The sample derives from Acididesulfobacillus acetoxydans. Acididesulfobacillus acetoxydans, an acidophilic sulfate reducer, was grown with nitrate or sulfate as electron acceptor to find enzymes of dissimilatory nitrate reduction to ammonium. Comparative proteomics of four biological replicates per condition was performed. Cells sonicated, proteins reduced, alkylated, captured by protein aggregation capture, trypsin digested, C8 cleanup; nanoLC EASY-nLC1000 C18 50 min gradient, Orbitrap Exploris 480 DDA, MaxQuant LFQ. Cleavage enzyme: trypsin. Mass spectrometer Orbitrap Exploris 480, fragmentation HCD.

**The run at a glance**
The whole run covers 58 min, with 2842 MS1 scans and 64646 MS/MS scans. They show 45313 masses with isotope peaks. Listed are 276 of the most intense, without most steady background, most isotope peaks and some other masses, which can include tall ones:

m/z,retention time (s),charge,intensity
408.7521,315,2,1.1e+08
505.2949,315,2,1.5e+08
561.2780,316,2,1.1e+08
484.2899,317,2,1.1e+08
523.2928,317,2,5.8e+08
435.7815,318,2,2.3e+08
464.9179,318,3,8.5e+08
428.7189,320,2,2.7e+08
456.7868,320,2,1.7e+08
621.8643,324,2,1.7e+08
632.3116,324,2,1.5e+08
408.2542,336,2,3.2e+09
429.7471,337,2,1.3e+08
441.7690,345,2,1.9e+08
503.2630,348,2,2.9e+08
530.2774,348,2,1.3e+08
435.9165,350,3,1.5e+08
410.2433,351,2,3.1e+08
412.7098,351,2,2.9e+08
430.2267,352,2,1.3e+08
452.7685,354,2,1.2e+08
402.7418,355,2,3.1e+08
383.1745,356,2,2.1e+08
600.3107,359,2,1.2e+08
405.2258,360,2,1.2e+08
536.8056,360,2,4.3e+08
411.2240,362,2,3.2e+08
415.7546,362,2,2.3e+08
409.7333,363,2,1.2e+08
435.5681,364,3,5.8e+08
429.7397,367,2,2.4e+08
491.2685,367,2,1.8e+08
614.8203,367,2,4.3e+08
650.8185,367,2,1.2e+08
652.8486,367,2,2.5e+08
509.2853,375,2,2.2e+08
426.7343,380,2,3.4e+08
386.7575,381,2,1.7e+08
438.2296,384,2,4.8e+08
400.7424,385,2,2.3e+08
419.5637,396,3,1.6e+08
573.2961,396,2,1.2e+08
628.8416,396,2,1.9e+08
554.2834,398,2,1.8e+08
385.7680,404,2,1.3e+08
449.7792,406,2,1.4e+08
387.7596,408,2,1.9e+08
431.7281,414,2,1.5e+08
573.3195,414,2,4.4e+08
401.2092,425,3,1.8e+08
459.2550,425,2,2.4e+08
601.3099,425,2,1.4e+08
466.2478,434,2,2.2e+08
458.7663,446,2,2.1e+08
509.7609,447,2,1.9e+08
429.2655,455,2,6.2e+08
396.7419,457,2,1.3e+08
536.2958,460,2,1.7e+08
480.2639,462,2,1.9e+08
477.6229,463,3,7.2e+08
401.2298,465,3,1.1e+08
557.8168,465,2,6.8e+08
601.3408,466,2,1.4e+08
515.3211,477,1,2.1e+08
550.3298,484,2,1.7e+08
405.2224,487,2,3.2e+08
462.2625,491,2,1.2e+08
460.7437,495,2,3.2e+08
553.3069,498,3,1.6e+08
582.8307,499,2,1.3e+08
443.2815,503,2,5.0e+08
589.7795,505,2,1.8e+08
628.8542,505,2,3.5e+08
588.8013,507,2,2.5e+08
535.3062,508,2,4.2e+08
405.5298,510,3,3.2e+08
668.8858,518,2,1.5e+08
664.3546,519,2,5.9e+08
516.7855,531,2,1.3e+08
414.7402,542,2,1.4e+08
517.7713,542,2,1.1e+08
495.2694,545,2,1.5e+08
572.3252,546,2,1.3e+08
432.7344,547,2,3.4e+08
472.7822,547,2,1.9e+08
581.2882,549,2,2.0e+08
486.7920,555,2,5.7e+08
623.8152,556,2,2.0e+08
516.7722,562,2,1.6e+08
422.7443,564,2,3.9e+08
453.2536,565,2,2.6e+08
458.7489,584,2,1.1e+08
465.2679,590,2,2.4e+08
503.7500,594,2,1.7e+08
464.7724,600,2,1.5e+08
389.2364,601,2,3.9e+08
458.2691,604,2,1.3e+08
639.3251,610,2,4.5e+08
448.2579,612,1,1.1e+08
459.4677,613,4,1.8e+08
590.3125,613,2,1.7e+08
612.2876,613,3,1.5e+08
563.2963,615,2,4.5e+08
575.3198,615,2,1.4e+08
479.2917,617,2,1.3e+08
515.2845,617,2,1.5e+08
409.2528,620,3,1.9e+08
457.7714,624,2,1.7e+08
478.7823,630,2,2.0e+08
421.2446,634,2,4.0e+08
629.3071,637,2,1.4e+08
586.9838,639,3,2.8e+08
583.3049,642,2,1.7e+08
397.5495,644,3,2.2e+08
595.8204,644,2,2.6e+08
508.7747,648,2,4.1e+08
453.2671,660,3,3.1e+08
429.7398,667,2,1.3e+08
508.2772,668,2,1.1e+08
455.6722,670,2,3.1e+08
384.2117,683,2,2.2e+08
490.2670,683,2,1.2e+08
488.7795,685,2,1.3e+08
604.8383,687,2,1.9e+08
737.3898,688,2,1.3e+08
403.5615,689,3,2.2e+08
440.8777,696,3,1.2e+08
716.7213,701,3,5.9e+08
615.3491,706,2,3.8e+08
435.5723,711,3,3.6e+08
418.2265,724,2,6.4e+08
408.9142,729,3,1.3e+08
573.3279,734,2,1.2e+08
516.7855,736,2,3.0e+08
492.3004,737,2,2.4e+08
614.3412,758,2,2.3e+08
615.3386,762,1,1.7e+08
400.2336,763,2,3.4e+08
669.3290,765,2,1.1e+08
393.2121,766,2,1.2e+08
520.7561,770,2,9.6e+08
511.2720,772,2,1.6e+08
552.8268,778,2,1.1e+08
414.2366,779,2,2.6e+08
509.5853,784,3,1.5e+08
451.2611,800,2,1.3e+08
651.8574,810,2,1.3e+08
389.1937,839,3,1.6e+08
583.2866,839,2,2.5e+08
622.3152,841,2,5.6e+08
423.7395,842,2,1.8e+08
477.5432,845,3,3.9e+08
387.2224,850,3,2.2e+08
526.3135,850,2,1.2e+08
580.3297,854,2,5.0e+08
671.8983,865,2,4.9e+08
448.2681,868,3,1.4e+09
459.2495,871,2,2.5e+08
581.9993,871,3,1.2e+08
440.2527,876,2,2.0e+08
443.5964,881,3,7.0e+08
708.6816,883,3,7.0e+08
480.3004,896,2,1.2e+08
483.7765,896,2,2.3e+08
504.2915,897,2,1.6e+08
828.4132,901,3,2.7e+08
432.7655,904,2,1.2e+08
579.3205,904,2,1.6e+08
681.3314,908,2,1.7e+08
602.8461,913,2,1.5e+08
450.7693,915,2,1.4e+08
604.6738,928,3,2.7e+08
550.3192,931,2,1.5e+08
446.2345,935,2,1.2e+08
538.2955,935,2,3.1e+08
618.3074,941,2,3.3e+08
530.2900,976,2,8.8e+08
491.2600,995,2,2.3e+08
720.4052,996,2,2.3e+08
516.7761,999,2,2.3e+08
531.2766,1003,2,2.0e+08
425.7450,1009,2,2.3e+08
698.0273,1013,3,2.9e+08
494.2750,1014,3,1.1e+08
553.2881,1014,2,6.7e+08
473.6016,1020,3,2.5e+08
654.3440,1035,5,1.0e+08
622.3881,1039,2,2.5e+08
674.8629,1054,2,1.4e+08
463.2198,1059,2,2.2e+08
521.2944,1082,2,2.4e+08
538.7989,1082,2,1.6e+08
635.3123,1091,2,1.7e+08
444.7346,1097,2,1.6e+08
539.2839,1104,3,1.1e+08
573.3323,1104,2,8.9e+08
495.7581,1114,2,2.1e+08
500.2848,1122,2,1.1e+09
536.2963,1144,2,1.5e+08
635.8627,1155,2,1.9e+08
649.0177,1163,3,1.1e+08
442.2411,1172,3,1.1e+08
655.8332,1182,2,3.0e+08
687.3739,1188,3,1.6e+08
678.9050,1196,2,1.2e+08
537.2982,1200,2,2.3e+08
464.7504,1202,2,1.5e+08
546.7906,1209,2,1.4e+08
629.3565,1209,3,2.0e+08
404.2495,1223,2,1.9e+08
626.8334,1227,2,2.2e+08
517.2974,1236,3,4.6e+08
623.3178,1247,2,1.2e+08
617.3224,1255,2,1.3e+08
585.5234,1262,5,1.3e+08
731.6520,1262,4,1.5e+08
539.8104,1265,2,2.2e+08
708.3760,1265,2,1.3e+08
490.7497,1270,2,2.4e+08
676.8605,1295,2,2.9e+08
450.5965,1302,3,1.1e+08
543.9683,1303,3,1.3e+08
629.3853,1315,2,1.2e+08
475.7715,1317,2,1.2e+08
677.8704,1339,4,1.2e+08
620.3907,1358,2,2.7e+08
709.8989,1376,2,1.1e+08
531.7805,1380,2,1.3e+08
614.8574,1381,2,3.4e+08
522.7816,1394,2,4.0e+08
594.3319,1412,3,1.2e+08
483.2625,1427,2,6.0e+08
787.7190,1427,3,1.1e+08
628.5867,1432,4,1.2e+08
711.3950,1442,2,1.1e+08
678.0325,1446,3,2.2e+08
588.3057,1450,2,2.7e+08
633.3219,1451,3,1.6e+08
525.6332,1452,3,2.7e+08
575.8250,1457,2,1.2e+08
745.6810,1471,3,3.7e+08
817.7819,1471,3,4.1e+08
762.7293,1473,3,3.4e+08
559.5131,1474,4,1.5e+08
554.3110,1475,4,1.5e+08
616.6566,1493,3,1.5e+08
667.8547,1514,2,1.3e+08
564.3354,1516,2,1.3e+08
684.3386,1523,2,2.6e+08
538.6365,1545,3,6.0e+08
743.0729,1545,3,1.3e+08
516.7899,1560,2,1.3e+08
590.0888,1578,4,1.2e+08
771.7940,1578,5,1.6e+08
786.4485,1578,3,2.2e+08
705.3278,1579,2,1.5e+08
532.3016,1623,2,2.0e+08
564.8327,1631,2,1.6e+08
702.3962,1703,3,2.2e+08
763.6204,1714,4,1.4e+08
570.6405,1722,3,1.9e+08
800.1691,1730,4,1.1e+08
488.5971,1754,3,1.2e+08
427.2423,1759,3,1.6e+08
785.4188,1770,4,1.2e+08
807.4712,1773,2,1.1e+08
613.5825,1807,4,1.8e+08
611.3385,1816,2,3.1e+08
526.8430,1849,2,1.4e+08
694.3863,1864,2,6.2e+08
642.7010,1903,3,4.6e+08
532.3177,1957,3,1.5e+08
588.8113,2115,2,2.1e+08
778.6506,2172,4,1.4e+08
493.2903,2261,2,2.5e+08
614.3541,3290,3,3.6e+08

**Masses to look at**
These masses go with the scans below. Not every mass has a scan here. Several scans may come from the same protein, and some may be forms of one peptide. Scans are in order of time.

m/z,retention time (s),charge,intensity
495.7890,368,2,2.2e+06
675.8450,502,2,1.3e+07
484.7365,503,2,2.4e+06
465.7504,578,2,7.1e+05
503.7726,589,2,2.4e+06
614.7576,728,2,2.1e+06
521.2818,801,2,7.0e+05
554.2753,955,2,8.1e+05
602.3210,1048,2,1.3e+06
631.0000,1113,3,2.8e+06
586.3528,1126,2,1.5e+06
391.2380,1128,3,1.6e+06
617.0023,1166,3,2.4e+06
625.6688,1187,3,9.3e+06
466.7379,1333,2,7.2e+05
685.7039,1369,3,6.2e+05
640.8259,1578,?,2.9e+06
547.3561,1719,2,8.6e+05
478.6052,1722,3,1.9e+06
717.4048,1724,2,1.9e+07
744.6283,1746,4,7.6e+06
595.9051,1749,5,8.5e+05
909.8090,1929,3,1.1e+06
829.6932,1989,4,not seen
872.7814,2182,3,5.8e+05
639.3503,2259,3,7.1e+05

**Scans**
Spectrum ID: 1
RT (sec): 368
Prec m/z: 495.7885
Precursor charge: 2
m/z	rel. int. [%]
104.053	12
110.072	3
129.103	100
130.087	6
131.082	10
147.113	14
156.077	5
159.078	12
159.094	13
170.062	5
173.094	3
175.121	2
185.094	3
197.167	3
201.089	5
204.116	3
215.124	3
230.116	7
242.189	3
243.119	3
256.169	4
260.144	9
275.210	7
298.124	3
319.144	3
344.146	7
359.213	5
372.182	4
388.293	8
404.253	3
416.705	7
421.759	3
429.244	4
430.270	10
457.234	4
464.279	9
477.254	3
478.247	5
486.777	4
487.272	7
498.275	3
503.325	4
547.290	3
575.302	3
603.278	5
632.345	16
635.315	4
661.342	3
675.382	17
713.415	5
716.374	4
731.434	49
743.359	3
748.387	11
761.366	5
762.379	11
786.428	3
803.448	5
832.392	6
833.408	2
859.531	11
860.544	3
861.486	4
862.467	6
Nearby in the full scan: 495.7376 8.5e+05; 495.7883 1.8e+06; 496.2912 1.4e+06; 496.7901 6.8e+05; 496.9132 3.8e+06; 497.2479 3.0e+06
Marked peaks: {"M immonium": 104.053, "y1-H2O": 129.103, "y1-NH3": 130.087, "y1": 147.113, "b2-NH3": 243.119, "b2": 260.144, "y2": 275.210, "VED internal": 344.146, "b3": 359.213, "y3": 388.293, "y7-NH3^2": 421.759, "y7^2": 430.270, "VEDI internal": 457.234, "precursor-NH3^2": 487.272, "y4": 503.325, "b6": 716.374, "y6": 731.434, "y7": 859.531}
Proposed sequence: MKVEDIKK
Match confidence: high
From: 3-hydroxybutyryl-CoA dehydrogenase (DEACI_1874, A0A8S0WY01)

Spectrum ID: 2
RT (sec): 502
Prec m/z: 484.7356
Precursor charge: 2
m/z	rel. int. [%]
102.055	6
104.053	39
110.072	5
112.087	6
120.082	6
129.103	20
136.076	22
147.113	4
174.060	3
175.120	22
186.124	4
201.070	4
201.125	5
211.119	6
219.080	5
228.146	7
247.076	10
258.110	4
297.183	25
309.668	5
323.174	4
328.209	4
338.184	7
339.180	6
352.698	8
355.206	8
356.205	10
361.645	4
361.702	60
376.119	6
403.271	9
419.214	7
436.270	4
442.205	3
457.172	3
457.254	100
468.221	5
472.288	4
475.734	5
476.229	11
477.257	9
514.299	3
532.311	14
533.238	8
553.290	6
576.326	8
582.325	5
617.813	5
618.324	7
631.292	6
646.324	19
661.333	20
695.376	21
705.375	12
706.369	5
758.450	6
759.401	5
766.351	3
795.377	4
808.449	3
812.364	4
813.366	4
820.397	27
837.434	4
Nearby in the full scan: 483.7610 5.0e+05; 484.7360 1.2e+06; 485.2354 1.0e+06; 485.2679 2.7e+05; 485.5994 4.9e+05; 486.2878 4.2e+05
Marked peaks: {"E immonium": 102.055, "M immonium": 104.053, "R-NH3 immonium": 112.087, "Y immonium": 136.076, "y1": 175.120, "a2": 219.080, "b2": 247.076, "y4^2": 297.183, "y2": 338.184, "y5-H2O^2": 352.698, "y5^2": 361.702, "b3": 376.119, "y6^2": 419.214, "precursor-H2O^2": 475.734, "y3-NH3": 477.257, "y4-NH3": 576.326, "b5": 631.292, "y5-NH3": 705.375, "y6-NH3": 820.397, "y6": 837.434}
Proposed sequence: MDEVRYR
Match confidence: high
From: Uridylate kinase (pyrH, A0A8S0VY35)
Probably co-isolated: M[Oxidation]EKGALLYEGKAK, charge 3, m/z 485.27; its peaks: y1 147.113, y4 403.271, y5 532.311, b5 533.238, b6 646.324, y6 695.376

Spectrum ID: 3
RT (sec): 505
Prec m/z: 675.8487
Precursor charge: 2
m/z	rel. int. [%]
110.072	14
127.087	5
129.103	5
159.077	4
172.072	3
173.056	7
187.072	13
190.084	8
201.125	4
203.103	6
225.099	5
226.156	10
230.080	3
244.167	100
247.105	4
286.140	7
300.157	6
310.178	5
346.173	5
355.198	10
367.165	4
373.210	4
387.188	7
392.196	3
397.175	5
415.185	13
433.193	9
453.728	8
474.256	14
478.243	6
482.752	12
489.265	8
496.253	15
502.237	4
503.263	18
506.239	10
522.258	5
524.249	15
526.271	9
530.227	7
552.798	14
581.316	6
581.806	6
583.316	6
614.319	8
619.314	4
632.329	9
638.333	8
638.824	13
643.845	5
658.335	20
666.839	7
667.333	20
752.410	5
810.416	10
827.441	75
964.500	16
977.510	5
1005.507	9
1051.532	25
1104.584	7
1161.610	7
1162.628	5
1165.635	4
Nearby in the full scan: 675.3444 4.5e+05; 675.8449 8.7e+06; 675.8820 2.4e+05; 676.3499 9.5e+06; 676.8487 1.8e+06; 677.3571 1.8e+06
Marked peaks: {"H immonium": 110.072, "a2": 159.077, "y2-H2O": 172.072, "y2-NH3": 173.056, "b2": 187.072, "y2": 190.084, "IS internal": 201.125, "SH internal": 225.099, "y3-NH3": 230.080, "y3": 247.105, "b3": 300.157, "y4": 346.173, "b4": 387.188, "b8^2": 453.728, "y9^2": 482.752, "a5": 496.253, "b9^2": 503.263, "b5-H2O": 506.239, "b5": 524.249, "y10^2": 526.271, "b10^2": 552.798, "b12^2": 638.333, "y12-NH3^2": 638.824, "precursor-H2O^2": 666.839, "precursor-NH3^2": 667.333, "y8-NH3": 810.416, "y8": 827.441, "y9": 964.500, "b9": 1005.507, "y10": 1051.532, "b10": 1104.584, "b11": 1161.610}
Proposed sequence: GEISHPREVVGNG
Match confidence: high
From: 3-isopropylmalate dehydratase large subunit (leuC, A0A8S0XXE3)

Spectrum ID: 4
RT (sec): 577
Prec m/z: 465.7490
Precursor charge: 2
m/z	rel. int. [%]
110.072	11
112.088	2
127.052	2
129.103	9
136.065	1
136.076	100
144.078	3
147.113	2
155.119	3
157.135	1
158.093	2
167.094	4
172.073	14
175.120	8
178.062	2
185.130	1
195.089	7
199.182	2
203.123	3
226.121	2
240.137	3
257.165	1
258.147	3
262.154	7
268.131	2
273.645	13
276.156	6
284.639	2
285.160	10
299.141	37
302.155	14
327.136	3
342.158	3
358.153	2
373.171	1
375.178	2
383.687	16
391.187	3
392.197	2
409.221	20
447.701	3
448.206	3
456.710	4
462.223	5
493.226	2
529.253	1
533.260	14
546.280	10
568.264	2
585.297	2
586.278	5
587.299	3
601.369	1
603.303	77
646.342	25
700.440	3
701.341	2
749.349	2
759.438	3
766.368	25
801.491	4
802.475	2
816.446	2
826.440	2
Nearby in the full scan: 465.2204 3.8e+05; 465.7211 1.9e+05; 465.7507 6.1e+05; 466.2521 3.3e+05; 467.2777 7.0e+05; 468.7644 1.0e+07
Marked peaks: {"y1-H2O": 129.103, "a2": 144.078, "y1": 147.113, "b2": 172.073, "a3": 257.165, "y2-H2O": 258.147, "b3-NH3": 268.131, "y2": 276.156, "b3": 285.160, "y3-H2O": 373.171, "y3": 391.187, "y4": 462.223, "y5": 533.260, "y6": 646.342, "y7": 759.438, "b8-H2O": 766.368, "y8": 816.446}
Proposed sequence: NGIIAADEK
Match confidence: high
From: 3-isopropylmalate dehydratase large subunit (leuC, A0A8S0XXE3)

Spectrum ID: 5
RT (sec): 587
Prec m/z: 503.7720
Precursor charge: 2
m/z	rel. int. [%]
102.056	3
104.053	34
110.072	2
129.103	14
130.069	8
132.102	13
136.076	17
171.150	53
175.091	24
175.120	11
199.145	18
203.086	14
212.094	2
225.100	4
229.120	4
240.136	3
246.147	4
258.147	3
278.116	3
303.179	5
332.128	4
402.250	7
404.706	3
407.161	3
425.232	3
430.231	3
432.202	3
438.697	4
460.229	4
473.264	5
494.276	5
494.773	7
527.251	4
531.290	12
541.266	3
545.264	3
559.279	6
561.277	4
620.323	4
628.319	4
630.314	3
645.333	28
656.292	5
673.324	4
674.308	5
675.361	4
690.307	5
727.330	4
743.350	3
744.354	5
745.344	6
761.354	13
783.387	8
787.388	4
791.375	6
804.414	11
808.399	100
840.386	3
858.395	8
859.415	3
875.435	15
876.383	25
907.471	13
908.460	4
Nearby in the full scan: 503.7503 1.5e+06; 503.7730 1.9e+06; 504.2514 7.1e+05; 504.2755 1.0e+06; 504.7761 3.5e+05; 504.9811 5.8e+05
Marked peaks: {"E immonium": 102.056, "Y immonium": 136.076, "a2": 171.150, "y1": 175.120, "b2": 199.145, "EV internal": 229.120, "YN internal": 278.116, "y2": 303.179, "y3": 402.250, "y6^2": 404.706, "YNE internal": 407.161, "precursor-H2O^2": 494.773, "y4": 531.290, "y5": 645.333, "y6-NH3": 791.375, "y6": 808.399, "y7": 907.471}
Proposed sequence: VVYNEVQR
Match confidence: high
From: 2-hydroxyglutaryl-CoA dehydratase, D-component protein (DEACI_0127, A0A8S0WVD0)

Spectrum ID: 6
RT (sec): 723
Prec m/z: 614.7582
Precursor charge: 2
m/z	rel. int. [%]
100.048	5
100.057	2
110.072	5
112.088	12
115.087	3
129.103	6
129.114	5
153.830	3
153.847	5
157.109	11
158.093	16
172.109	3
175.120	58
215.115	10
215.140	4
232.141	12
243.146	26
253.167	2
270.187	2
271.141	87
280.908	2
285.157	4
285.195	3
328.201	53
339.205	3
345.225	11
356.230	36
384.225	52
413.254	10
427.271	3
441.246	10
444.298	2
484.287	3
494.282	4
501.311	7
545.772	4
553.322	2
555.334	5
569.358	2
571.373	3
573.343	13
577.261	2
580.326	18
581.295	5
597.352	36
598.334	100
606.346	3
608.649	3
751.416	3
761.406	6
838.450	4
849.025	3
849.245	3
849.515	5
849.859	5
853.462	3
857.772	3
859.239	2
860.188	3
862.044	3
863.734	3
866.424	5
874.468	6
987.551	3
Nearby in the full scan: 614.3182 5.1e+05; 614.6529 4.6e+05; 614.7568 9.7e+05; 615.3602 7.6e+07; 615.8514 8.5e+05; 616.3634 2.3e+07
Marked peaks: no ion series assigned
Proposed sequence: not identified

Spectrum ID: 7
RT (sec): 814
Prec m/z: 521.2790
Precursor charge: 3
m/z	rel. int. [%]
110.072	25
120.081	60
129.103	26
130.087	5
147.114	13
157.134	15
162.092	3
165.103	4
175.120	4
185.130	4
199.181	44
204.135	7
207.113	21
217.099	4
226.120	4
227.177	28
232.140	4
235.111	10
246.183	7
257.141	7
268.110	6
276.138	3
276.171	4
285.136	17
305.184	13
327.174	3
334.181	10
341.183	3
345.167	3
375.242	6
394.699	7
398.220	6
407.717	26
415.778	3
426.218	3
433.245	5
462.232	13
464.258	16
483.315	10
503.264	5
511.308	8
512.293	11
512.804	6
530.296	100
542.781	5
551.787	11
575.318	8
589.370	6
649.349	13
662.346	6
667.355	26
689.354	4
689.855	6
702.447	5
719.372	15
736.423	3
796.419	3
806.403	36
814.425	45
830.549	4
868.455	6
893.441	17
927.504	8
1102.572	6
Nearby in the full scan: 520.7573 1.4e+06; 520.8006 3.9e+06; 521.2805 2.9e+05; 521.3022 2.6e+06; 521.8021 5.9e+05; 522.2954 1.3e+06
Marked peaks: {"H immonium": 110.072, "F immonium": 120.081, "y1-H2O": 129.103, "y1-NH3": 130.087, "y1": 147.114, "a2": 157.134, "b2": 185.130, "y7-NH3^2": 426.218, "y8^2": 503.264, "y9-H2O^2": 542.781, "y9^2": 551.787, "y11^2": 689.354, "y11^2 iso1": 689.855, "y7": 868.455, "y9": 1102.572}
Proposed sequence: AIFQPHTFSRTEK
Match confidence: medium
From: UDP-N-acetylmuramate--L-alanine ligase (murC, A0A8S0W226), if the peptide is right
Probably co-isolated: LLFHPQTGK, charge 2, m/z 520.80; its peaks: y2 204.135, b2 227.177, y3 305.184, y4 433.245, b4 511.308, y5 530.296, y6 667.355, b6 736.423, y7 814.425, y8 927.504

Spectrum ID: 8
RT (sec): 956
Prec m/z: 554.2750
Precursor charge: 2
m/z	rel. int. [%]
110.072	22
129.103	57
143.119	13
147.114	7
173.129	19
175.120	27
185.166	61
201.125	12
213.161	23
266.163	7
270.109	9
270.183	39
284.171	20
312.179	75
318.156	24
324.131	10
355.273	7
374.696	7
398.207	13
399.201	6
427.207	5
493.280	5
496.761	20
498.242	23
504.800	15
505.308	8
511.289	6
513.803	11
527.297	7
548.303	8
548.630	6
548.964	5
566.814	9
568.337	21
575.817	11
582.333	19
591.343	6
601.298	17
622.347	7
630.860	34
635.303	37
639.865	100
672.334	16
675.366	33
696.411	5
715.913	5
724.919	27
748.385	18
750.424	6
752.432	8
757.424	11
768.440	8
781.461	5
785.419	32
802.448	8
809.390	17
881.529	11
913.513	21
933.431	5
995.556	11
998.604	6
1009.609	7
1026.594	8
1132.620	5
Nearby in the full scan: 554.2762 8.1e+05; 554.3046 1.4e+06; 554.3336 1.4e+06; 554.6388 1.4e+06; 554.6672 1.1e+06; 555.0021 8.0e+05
Marked peaks: no ion series assigned
Proposed sequence: no peptide assigned
Several fragments fit a peptide of similar m/z: SLREDALKLHADHR, charge 3, m/z 554.30; its peaks: y1 175.120, b2 201.125, y2 312.179, y3 427.207, y4 498.242, b5 601.298, y5 635.303, b6 672.334, y6 748.385, b7 785.419, b8 913.513, b9 1026.594

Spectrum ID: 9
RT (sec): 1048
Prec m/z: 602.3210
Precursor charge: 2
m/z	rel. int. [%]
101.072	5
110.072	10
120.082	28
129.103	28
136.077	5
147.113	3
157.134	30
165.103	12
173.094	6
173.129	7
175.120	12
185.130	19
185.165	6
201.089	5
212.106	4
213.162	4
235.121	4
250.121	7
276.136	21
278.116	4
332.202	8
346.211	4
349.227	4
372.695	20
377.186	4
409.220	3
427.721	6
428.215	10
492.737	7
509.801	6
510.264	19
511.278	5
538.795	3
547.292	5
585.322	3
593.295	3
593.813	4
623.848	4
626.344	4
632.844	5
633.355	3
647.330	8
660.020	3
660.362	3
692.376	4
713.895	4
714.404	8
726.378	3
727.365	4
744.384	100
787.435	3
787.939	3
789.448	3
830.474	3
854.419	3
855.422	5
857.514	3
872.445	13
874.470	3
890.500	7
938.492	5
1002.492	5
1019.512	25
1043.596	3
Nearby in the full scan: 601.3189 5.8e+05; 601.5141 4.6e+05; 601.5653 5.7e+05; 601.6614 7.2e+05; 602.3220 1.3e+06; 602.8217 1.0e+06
Marked peaks: {"Q immonium": 101.072, "H immonium": 110.072, "F immonium": 120.082, "a2": 157.134, "y1": 175.120, "b2": 185.130, "PH internal": 235.121, "FQ internal": 276.136, "b3": 332.202, "y6^2": 372.695, "y3": 409.220, "y7-H2O^2": 427.721, "y7-NH3^2": 428.215, "precursor-NH3^2": 593.813, "y5": 647.330, "y6-H2O": 726.378, "y6": 744.384, "y7-NH3": 855.422, "y7": 872.445, "y8-NH3": 1002.492, "y8": 1019.512}
Proposed sequence: AIFQPHTFSR
Match confidence: high
From: UDP-N-acetylmuramate--L-alanine ligase (murC, A0A8S0W226)

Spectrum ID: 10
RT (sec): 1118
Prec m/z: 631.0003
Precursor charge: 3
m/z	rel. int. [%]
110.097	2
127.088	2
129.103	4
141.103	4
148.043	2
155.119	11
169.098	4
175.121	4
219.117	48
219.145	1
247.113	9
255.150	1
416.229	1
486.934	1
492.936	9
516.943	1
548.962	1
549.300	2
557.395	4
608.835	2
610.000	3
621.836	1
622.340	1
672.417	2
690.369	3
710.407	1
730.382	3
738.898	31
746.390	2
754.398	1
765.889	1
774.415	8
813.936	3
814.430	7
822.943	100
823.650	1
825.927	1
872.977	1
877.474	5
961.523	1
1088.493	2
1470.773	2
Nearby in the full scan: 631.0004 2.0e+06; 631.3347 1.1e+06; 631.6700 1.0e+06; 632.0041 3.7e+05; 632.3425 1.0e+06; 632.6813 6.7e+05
Marked peaks: {"PA-CO internal": 141.103, "PA internal": 169.098, "y1": 175.121, "a2": 219.117, "b2": 247.113, "y14^3": 548.962, "y14^3 iso1": 549.300, "y4": 557.395, "y10^2": 608.835, "y5": 672.417, "y11^2": 690.369, "y12-NH3^2": 730.382, "y12^2": 738.898, "y13^2": 774.415, "y14-H2O^2": 813.936, "y14-NH3^2": 814.430, "y14^2": 822.943}
Proposed sequence: M[Oxidation]VPAPYSEAKEDLIRR
Match confidence: high
From: Metal-sensitive transcriptional repressor (DEACI_2380, A0A8S0VX91)

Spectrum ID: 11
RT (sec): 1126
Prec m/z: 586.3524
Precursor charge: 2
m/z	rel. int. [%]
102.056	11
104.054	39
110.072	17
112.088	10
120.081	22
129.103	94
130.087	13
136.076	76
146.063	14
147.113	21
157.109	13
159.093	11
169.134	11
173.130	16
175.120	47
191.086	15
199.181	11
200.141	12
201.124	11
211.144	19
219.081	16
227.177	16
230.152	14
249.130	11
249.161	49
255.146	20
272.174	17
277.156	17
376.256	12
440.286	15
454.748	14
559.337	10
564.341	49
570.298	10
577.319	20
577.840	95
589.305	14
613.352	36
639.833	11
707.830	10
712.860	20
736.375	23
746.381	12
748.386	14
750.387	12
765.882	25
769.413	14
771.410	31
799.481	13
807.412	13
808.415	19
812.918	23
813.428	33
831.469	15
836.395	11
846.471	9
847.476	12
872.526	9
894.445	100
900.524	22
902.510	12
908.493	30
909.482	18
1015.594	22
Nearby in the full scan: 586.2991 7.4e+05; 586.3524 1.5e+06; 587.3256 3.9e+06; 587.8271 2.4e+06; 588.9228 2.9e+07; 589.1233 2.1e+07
Marked peaks: {"R-NH3 immonium": 112.088, "Y immonium": 136.076, "y1-H2O": 157.109, "y1": 175.120, "y2-NH3": 255.146, "y2": 272.174, "b5-NH3": 570.298, "precursor-NH3^2": 577.840, "b7": 799.481, "b8": 900.524, "y8": 902.510, "y9": 1015.594}
Proposed sequence: RLGPYLVTPR
Match confidence: high
From: Cobalt-precorrin-3B C(17)-methyltransferase (DEACI_2577, A0A8S0XC25)
Probably co-isolated: YLSAFNAQTR, charge 2, m/z 585.80; its peaks: b2 277.156, y5 589.305, y6 736.375, y7 807.412, y8 894.445

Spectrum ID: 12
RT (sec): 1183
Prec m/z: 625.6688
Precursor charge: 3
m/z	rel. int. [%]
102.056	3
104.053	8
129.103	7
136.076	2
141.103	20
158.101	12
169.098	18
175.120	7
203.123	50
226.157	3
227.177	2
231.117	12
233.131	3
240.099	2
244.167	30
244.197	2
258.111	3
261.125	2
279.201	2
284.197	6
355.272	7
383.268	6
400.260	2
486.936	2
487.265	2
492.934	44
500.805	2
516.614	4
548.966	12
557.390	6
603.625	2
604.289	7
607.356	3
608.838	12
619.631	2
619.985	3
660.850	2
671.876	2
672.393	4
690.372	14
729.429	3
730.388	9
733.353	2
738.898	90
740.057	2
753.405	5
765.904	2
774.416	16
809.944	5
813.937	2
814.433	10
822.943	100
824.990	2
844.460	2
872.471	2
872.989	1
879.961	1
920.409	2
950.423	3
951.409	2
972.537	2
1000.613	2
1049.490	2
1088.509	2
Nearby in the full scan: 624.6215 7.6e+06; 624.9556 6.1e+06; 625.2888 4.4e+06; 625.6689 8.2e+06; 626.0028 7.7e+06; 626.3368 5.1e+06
Compared with scan 10, the neutral mass is about 15.99 Da lighter. Shared peaks include scan 10's y1, y4, y10^2, y11^2, y12^2, y13^2, y14^2 and y14^3. Moved by the same mass: scan 10's b2 to 231.117.
Marked peaks: {"E immonium": 102.056, "M immonium": 104.053, "Y immonium": 136.076, "PA-CO internal": 141.103, "PA internal": 169.098, "y1": 175.120, "a2": 203.123, "LI internal": 227.177, "b2": 231.117, "PY-CO internal": 233.131, "PY internal": 261.125, "y4^2": 279.201, "y8^2": 500.805, "y13^3": 516.614, "y14^3": 548.966, "y4": 557.390, "y10^2": 608.838, "y11^2": 690.372, "y12-NH3^2": 730.388, "y12^2": 738.898, "y13-NH3^2": 765.904, "y13^2": 774.416, "y14-H2O^2": 813.937, "y14-NH3^2": 814.433, "y14^2": 822.943, "y15^2": 872.471}
Proposed sequence: MVPAPYSEAKEDLIRR
Match confidence: high
From: Metal-sensitive transcriptional repressor (DEACI_2380, A0A8S0VX91)

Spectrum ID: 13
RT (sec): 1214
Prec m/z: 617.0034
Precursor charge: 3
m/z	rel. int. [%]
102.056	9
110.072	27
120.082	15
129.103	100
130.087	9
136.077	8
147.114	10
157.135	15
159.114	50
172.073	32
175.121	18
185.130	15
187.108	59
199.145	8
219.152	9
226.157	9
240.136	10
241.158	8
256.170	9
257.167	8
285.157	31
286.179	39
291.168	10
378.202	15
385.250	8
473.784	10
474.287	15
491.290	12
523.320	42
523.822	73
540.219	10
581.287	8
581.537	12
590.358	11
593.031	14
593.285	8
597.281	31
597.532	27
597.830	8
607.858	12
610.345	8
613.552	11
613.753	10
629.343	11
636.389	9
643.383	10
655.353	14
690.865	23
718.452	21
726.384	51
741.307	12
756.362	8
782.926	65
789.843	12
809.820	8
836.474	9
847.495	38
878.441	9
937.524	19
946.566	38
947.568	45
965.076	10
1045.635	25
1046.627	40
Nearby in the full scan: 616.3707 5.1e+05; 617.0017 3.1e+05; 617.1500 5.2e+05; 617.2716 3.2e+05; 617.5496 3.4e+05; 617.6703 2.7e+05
Marked peaks: {"E immonium": 102.056, "Y immonium": 136.077, "b2": 172.073, "y1": 175.121, "IAA internal": 256.170, "b3": 285.157, "y10^2": 597.830, "y5": 636.389, "b7": 655.353, "y12^2": 690.865, "y13^2": 726.384, "y14^2": 782.926, "y7": 836.474, "y8": 937.524}
Proposed sequence: NGIIAADEKTEAYLKGR
Match confidence: high
From: 3-isopropylmalate dehydratase large subunit (leuC, A0A8S0XXE3)

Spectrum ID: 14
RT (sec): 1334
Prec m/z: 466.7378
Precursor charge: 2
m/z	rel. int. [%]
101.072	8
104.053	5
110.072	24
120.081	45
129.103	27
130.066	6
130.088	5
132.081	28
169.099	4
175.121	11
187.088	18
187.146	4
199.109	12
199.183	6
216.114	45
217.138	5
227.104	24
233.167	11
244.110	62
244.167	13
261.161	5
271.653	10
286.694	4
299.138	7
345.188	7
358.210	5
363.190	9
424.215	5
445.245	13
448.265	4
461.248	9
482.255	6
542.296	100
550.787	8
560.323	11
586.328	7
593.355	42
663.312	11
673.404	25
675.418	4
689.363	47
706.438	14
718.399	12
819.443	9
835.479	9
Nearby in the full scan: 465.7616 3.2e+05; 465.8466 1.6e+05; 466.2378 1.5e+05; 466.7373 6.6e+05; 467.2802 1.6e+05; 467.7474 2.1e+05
Marked peaks: {"F immonium": 120.081, "y1-H2O": 129.103, "y1-NH3": 130.088, "a2": 216.114, "b2": 244.110, "y2": 244.167, "y5^2": 271.653, "PSN internal": 299.138, "y6^2": 345.188, "y3": 358.210, "y4": 445.245, "y5": 542.296, "y6": 689.363}
Proposed sequence: GWFPSNPK
Match confidence: high
From: DUF4491 family protein (DEACI_2013, A0A8S0Y3N1)

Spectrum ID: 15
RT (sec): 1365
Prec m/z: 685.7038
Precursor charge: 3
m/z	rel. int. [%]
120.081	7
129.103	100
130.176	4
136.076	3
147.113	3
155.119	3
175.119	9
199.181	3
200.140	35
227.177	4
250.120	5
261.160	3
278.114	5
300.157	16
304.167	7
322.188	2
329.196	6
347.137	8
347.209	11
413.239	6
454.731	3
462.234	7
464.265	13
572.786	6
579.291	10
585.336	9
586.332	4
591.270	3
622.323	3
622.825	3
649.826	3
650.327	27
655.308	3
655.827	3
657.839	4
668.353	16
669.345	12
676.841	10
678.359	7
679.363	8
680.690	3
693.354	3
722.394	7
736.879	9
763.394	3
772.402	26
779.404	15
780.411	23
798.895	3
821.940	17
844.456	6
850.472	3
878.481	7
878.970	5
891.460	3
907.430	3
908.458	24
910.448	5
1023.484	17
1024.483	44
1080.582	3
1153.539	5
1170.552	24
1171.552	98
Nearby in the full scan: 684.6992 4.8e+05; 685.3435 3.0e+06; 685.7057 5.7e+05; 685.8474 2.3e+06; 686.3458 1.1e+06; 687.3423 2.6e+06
Marked peaks: {"Y immonium": 136.076, "y1": 175.119, "b3": 300.157, "b4": 413.239, "y5": 585.336, "y10^2": 622.323, "y10^2 iso1": 622.825, "y11^2": 657.839, "y12^2": 693.354, "y6": 722.394, "y13^2": 736.879, "y14-H2O^2": 763.394, "y14^2": 772.402, "y15^2": 821.940, "y16^2": 878.481, "y9": 1080.582}
Proposed sequence: ADLLVASAAYTEKHPEIAR
Match confidence: high
From: UDP-N-acetylmuramate--L-alanine ligase (murC, A0A8S0W226)
Probably co-isolated: AKFDETVDAAFR, charge 2, m/z 685.34; its peaks: b2 200.140, y2 322.188, b3 347.209, b4 462.234, y4 464.265, y5 579.291, y6 678.359, y7 779.404

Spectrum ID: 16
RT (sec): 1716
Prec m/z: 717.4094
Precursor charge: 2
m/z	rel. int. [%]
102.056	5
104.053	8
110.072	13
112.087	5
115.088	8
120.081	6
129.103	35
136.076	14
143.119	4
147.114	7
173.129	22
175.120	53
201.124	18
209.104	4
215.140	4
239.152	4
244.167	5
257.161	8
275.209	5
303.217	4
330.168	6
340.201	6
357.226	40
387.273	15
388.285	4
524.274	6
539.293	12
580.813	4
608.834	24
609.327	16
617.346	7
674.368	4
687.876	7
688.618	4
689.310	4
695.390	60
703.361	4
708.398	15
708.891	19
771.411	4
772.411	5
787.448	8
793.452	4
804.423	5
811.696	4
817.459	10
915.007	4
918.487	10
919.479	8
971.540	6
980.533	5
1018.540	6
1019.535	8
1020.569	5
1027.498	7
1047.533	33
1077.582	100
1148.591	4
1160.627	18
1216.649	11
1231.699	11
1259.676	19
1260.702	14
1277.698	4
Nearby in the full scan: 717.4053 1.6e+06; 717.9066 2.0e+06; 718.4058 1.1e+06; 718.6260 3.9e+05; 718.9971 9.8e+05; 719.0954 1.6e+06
Marked peaks: {"E immonium": 102.056, "M immonium": 104.053, "R-NH3 immonium": 112.087, "Y immonium": 136.076, "a2": 173.129, "y1": 175.120, "b2": 201.124, "y2-NH3": 257.161, "b3-NH3": 340.201, "b3": 357.226, "y3": 387.273, "b9^2": 524.274, "y9^2": 539.293, "b10^2": 580.813, "y10-NH3^2": 608.834, "b5": 617.346, "b6": 674.368, "precursor-H2O^2": 708.398, "precursor-NH3^2": 708.891, "b7": 787.448, "y7": 817.459, "b8": 918.487, "y8": 980.533, "a9": 1019.535, "b9": 1047.533, "y9": 1077.582, "b10": 1160.627, "y10-NH3": 1216.649, "a11": 1231.699, "b11": 1259.676}
Proposed sequence: TVRPYGLMELVR
Match confidence: high
From: Acetolactate synthase small subunit (DEACI_2332, A0A8S0Y360)

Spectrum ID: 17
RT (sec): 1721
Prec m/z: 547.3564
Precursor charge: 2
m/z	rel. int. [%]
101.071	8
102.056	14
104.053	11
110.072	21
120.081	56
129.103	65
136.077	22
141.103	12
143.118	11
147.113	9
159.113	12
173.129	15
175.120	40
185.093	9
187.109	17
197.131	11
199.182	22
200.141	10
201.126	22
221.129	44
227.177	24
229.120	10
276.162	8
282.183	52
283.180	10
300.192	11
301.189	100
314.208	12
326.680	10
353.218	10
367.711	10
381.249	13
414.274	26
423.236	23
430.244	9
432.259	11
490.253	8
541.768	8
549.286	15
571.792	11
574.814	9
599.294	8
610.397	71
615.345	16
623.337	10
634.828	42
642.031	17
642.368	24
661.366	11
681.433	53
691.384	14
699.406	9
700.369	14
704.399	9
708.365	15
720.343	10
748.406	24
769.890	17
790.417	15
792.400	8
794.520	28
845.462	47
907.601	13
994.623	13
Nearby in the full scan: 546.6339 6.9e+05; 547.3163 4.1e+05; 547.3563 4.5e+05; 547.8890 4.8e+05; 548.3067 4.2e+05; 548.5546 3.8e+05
Marked peaks: {"y1-H2O": 129.103, "y1": 147.113, "a2": 159.113, "b2": 187.109, "b3-H2O": 282.183, "y3-H2O": 283.180, "b3": 300.192, "y3": 301.189, "SLL internal": 314.208, "LAPV internal": 381.249, "y4": 414.274, "y6": 610.397, "y7": 681.433, "y8": 794.520, "y9": 907.601}
Proposed sequence: VSLLAPVLPGK
Match confidence: high
From: Fumarylacetoacetate (FAA) hydrolase family (DEACI_1397, A0A8S0W7S2)

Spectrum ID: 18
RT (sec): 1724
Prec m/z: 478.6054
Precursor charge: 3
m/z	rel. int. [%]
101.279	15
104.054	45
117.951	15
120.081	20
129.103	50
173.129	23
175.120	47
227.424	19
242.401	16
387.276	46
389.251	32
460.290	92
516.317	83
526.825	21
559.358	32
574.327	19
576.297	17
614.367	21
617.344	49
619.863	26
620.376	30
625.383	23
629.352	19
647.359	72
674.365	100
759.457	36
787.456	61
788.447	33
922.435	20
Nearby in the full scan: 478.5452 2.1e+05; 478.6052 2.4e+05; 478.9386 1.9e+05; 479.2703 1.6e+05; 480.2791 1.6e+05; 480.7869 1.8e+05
Same neutral mass as scan 16, in a different charge state and at about the same time. Shared peaks include that scan's b5, b6, b7, y1 and y3.
Marked peaks: {"M immonium": 104.054, "a2": 173.129, "y1": 175.120, "y3": 387.276, "y4": 516.317, "b5": 617.344, "y5-H2O": 629.352, "y5": 647.359, "b6": 674.365, "a7": 759.457, "b7": 787.456}
Proposed sequence: TVRPYGLMELVR
Match confidence: high
From: Acetolactate synthase small subunit (DEACI_2332, A0A8S0Y360)

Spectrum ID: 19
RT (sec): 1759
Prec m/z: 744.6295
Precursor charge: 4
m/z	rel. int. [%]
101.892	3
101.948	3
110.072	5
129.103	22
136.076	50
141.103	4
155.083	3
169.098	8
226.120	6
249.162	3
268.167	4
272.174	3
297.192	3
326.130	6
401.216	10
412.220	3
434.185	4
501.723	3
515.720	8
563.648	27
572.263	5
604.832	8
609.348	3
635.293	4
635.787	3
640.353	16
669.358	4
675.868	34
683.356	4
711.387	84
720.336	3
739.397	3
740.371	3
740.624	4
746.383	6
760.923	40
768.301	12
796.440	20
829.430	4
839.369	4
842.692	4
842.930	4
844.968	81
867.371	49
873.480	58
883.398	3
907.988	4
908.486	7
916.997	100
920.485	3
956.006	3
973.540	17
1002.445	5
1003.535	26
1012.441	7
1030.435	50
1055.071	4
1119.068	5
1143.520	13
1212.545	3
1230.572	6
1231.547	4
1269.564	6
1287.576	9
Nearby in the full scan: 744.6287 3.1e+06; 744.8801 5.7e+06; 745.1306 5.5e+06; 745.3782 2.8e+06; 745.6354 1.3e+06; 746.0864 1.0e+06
Marked peaks: {"H immonium": 110.072, "Y immonium": 136.076, "PA-CO internal": 141.103, "GP internal": 155.083, "PA internal": 169.098, "GPA internal": 226.120, "PAV internal": 268.167, "y2": 272.174, "b3": 326.130, "b8^2": 434.185, "b9^2": 515.720, "y17^3": 563.648, "b10^2": 572.263, "y11^2": 604.832, "y5": 609.348, "y12^2": 640.353, "y13^2": 675.868, "y14^2": 711.387, "precursor-NH3^4": 740.371, "precursor-NH3^4 iso1": 740.624, "y15^2": 760.923, "b7": 768.301, "y16^2": 796.440, "y17^2": 844.968, "b8": 867.371, "y18^2": 873.480, "y19-H2O^2": 907.988, "y19-NH3^2": 908.486, "y19^2": 916.997, "y20^2": 973.540, "a9": 1002.445, "b9": 1030.435, "y21^2": 1055.071, "b10": 1143.520, "b11-H2O": 1212.545, "b12-H2O": 1269.564, "b12": 1287.576}
Proposed sequence: MGHPESEVYLSGPAVAAASAVRGEISHPR
Match confidence: high
From: 3-isopropylmalate dehydratase large subunit (leuC, A0A8S0XXE3)
Probably co-isolated: VKPVRPVGLFKEYFGDPER, charge 3, m/z 745.08; its peaks: y3 401.216, y6 720.336, y7 883.398, y8 1012.441

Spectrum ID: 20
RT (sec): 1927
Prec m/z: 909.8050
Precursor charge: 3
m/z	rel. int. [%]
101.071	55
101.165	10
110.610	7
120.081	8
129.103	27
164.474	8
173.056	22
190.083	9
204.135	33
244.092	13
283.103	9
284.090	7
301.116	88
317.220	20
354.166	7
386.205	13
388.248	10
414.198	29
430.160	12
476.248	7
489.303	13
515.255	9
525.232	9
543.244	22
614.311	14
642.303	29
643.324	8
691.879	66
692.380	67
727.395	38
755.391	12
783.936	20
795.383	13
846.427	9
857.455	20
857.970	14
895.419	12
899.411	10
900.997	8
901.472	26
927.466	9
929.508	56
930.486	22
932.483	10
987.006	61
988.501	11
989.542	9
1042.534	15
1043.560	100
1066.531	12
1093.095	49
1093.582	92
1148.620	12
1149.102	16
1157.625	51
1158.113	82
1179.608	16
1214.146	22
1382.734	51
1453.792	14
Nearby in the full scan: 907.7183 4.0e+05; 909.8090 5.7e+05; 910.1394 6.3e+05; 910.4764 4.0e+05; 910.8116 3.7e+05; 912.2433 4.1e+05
Marked peaks: {"Q immonium": 101.071, "F immonium": 120.081, "y1-H2O": 129.103, "b2": 173.056, "y2": 204.135, "DQ internal": 244.092, "b3-H2O": 283.103, "b3-NH3": 284.090, "b3": 301.116, "y3": 317.220, "a4": 386.205, "b4": 414.198, "y5": 489.303, "b5-H2O": 525.232, "b5": 543.244, "b6": 642.303, "y14^2": 691.879, "y14^2 iso1": 692.380, "y15^2": 727.395, "b7": 755.391, "y16^2": 783.936, "y17^2": 857.455, "y18^2": 900.997, "y19^2": 929.508, "y20^2": 987.006, "y21^2": 1043.560, "y22^2": 1093.095, "y23-H2O^2": 1148.620, "y23-NH3^2": 1149.102, "y23^2": 1157.625, "y24^2": 1214.146, "y14": 1382.734, "y15": 1453.792}
Proposed sequence: GDQIEVLDGSFLAPGSRPNGEVTALGK
Match confidence: high
From: Fumarylacetoacetate (FAA) hydrolase family (DEACI_1397, A0A8S0W7S2)

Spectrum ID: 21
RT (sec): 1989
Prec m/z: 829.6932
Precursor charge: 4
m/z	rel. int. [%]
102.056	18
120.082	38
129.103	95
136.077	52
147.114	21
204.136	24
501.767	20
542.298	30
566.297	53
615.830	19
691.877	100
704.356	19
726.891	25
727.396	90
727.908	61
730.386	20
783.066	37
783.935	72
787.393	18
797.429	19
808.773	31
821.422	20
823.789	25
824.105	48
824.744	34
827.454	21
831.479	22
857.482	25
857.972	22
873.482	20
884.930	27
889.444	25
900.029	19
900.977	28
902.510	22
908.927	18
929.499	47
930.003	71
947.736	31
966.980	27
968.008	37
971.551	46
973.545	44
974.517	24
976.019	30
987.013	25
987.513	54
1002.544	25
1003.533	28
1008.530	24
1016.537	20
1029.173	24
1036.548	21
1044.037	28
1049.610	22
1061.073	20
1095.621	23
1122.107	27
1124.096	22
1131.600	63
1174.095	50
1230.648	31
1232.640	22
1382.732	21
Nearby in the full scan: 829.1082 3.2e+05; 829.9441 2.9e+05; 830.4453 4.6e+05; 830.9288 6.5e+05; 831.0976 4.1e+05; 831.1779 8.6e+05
Compared with scan 20, the neutral mass is about 588.35 Da heavier. The peaks in common include scan 20's y2, y14, y14^2, y15^2, y16^2, y18^2, y19^2 and y20^2. Moved by the same mass: that scan's b4 to 1002.544 (b9 here), b5 to 1131.600 (b10 here), b6 to 1230.648 (b11 here).
Marked peaks: {"E immonium": 102.056, "F immonium": 120.082, "y1-H2O": 129.103, "Y immonium": 136.077, "y1": 147.114, "y2": 204.136, "b9^2": 501.767, "b10^2": 566.297, "b11^2": 615.830, "y14^2": 691.877, "y15^2": 727.396, "y16^2": 783.935, "y17^2": 857.482, "b8": 889.444, "y18^2": 900.977, "y19^2": 929.499, "y19^2 iso1": 930.003, "y20^2": 987.013, "y20^2 iso1": 987.513, "b9": 1002.544, "b10": 1131.600, "b11": 1230.648, "y14": 1382.732}
Proposed sequence: YGVLRGDQIEVLDGSFLAPGSRPNGEVTALGK
Match confidence: fairly high
From: Fumarylacetoacetate (FAA) hydrolase family (DEACI_1397, A0A8S0W7S2)

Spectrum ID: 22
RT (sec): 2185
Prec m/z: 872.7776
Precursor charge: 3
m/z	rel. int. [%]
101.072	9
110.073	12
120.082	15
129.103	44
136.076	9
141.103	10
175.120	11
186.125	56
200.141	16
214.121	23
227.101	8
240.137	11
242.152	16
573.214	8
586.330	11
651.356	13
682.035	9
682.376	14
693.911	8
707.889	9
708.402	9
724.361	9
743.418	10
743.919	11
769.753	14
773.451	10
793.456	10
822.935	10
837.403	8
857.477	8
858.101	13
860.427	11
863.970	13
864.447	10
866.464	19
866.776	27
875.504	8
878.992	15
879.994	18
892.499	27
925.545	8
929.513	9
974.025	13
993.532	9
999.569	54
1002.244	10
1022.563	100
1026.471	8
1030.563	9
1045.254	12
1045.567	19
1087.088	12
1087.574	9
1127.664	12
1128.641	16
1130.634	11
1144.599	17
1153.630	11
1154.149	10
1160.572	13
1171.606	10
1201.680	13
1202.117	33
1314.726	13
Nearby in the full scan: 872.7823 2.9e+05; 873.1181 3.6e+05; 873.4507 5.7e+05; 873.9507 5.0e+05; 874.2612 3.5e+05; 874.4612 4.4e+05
Marked peaks: {"F immonium": 120.082, "Y immonium": 136.076, "y1": 175.120, "a2": 186.125, "b2": 214.121, "AAV internal": 242.152, "b5": 573.214, "precursor-H2O^3": 866.776, "y18^2": 892.499, "y19^2": 974.025, "y9": 999.569, "y20^2": 1022.563, "y21^2": 1087.088, "y10": 1127.664, "y22^2": 1144.599, "y23^2": 1202.117}
Proposed sequence: NVDDEPYGGGAGMLLKPEPLFAAVR
Match confidence: fairly high
From: tRNA (guanine-N(1)-)-methyltransferase (trmD, A0A8S0X0Q5)

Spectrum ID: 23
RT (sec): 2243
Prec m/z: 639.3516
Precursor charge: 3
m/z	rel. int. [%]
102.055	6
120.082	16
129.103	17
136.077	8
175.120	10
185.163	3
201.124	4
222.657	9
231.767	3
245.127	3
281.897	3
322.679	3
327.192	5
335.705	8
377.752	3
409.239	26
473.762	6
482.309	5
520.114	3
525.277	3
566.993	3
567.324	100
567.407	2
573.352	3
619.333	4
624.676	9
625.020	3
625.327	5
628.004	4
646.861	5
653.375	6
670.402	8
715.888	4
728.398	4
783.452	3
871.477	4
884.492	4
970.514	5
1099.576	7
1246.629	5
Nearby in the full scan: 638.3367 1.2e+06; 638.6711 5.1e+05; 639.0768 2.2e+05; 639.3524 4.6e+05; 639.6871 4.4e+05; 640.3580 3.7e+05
Marked peaks: {"E immonium": 102.055, "F immonium": 120.082, "y1": 175.120, "y3^2": 222.657, "y5-NH3^2": 327.192, "y5^2": 335.705, "y6^2": 409.239, "y7^2": 473.762, "y13^3": 567.324, "y4": 573.352, "y5-NH3": 653.375, "y5": 670.402, "y11^2": 715.888, "b6": 728.398, "b14^2": 871.477, "b8": 970.514, "b9": 1099.576, "b10": 1246.629}
Proposed sequence: TDIRELLEEFPEIRR
Match confidence: high
From: Glycerol operon regulatory protein (DEACI_0108, A0A8S0Y1H7)

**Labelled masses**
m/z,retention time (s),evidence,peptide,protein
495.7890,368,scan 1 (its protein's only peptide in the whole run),MKVEDIKK,3-hydroxybutyryl-CoA dehydrogenase (A0A8S0WY01) (rests on one peptide)
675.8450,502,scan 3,GEISHPREVVGNG,leuC
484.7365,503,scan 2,MDEVRYR,pyrH
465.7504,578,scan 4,NGIIAADEK,leuC
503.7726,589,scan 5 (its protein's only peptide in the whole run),VVYNEVQR,"2-hydroxyglutaryl-CoA dehydratase, D-component protein (A0A8S0WVD0) (rests on one peptide)"
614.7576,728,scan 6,no label,-
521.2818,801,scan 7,AIFQPHTFSRTEK (uncertain),"murC, if the peptide is right"
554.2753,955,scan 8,no label,-
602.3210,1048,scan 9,AIFQPHTFSR,murC
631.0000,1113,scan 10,M[Oxidation]VPAPYSEAKEDLIRR,Metal-sensitive transcriptional repressor (A0A8S0VX91)
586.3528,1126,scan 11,RLGPYLVTPR,Cobalt-precorrin-3B C(17)-methyltransferase (A0A8S0XC25)
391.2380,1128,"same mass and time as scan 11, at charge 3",RLGPYLVTPR,Cobalt-precorrin-3B C(17)-methyltransferase (A0A8S0XC25)
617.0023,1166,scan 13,NGIIAADEKTEAYLKGR,leuC
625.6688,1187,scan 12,MVPAPYSEAKEDLIRR,Metal-sensitive transcriptional repressor (A0A8S0VX91)
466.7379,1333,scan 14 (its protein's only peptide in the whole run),GWFPSNPK,DUF4491 family protein (A0A8S0Y3N1) (rests on one peptide)
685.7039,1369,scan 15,ADLLVASAAYTEKHPEIAR,murC
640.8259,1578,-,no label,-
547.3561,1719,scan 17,VSLLAPVLPGK,Fumarylacetoacetate (FAA) hydrolase family (A0A8S0W7S2)
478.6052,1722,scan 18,TVRPYGLMELVR,Acetolactate synthase small subunit (A0A8S0Y360)
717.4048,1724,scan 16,TVRPYGLMELVR,Acetolactate synthase small subunit (A0A8S0Y360)
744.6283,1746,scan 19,MGHPESEVYLSGPAVAAASAVRGEISHPR,leuC
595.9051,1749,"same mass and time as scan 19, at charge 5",MGHPESEVYLSGPAVAAASAVRGEISHPR,leuC
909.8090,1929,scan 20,GDQIEVLDGSFLAPGSRPNGEVTALGK,Fumarylacetoacetate (FAA) hydrolase family (A0A8S0W7S2)
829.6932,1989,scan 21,YGVLRGDQIEVLDGSFLAPGSRPNGEVTALGK,Fumarylacetoacetate (FAA) hydrolase family (A0A8S0W7S2)
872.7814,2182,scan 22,NVDDEPYGGGAGMLLKPEPLFAAVR,trmD
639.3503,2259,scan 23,TDIRELLEEFPEIRR,Glycerol operon regulatory protein (A0A8S0Y1H7)

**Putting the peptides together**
- Scans 3, 4, 13 and 19: 4 peptides of 3-isopropylmalate dehydratase large subunit (leuC, A0A8S0XXE3). These scans cover residues 226-242 and 390-424 of its 424 residues.
- Scans 9 and 15: 2 peptides of UDP-N-acetylmuramate--L-alanine ligase (murC, A0A8S0W226). These scans cover residues 75-93 and 361-370 of its 461 residues. Scan 7 may belong here too.
- Scans 17, 20 and 21: 3 peptides of Fumarylacetoacetate (FAA) hydrolase family (DEACI_1397, A0A8S0W7S2). These scans cover residues 14-56 of its 251 residues.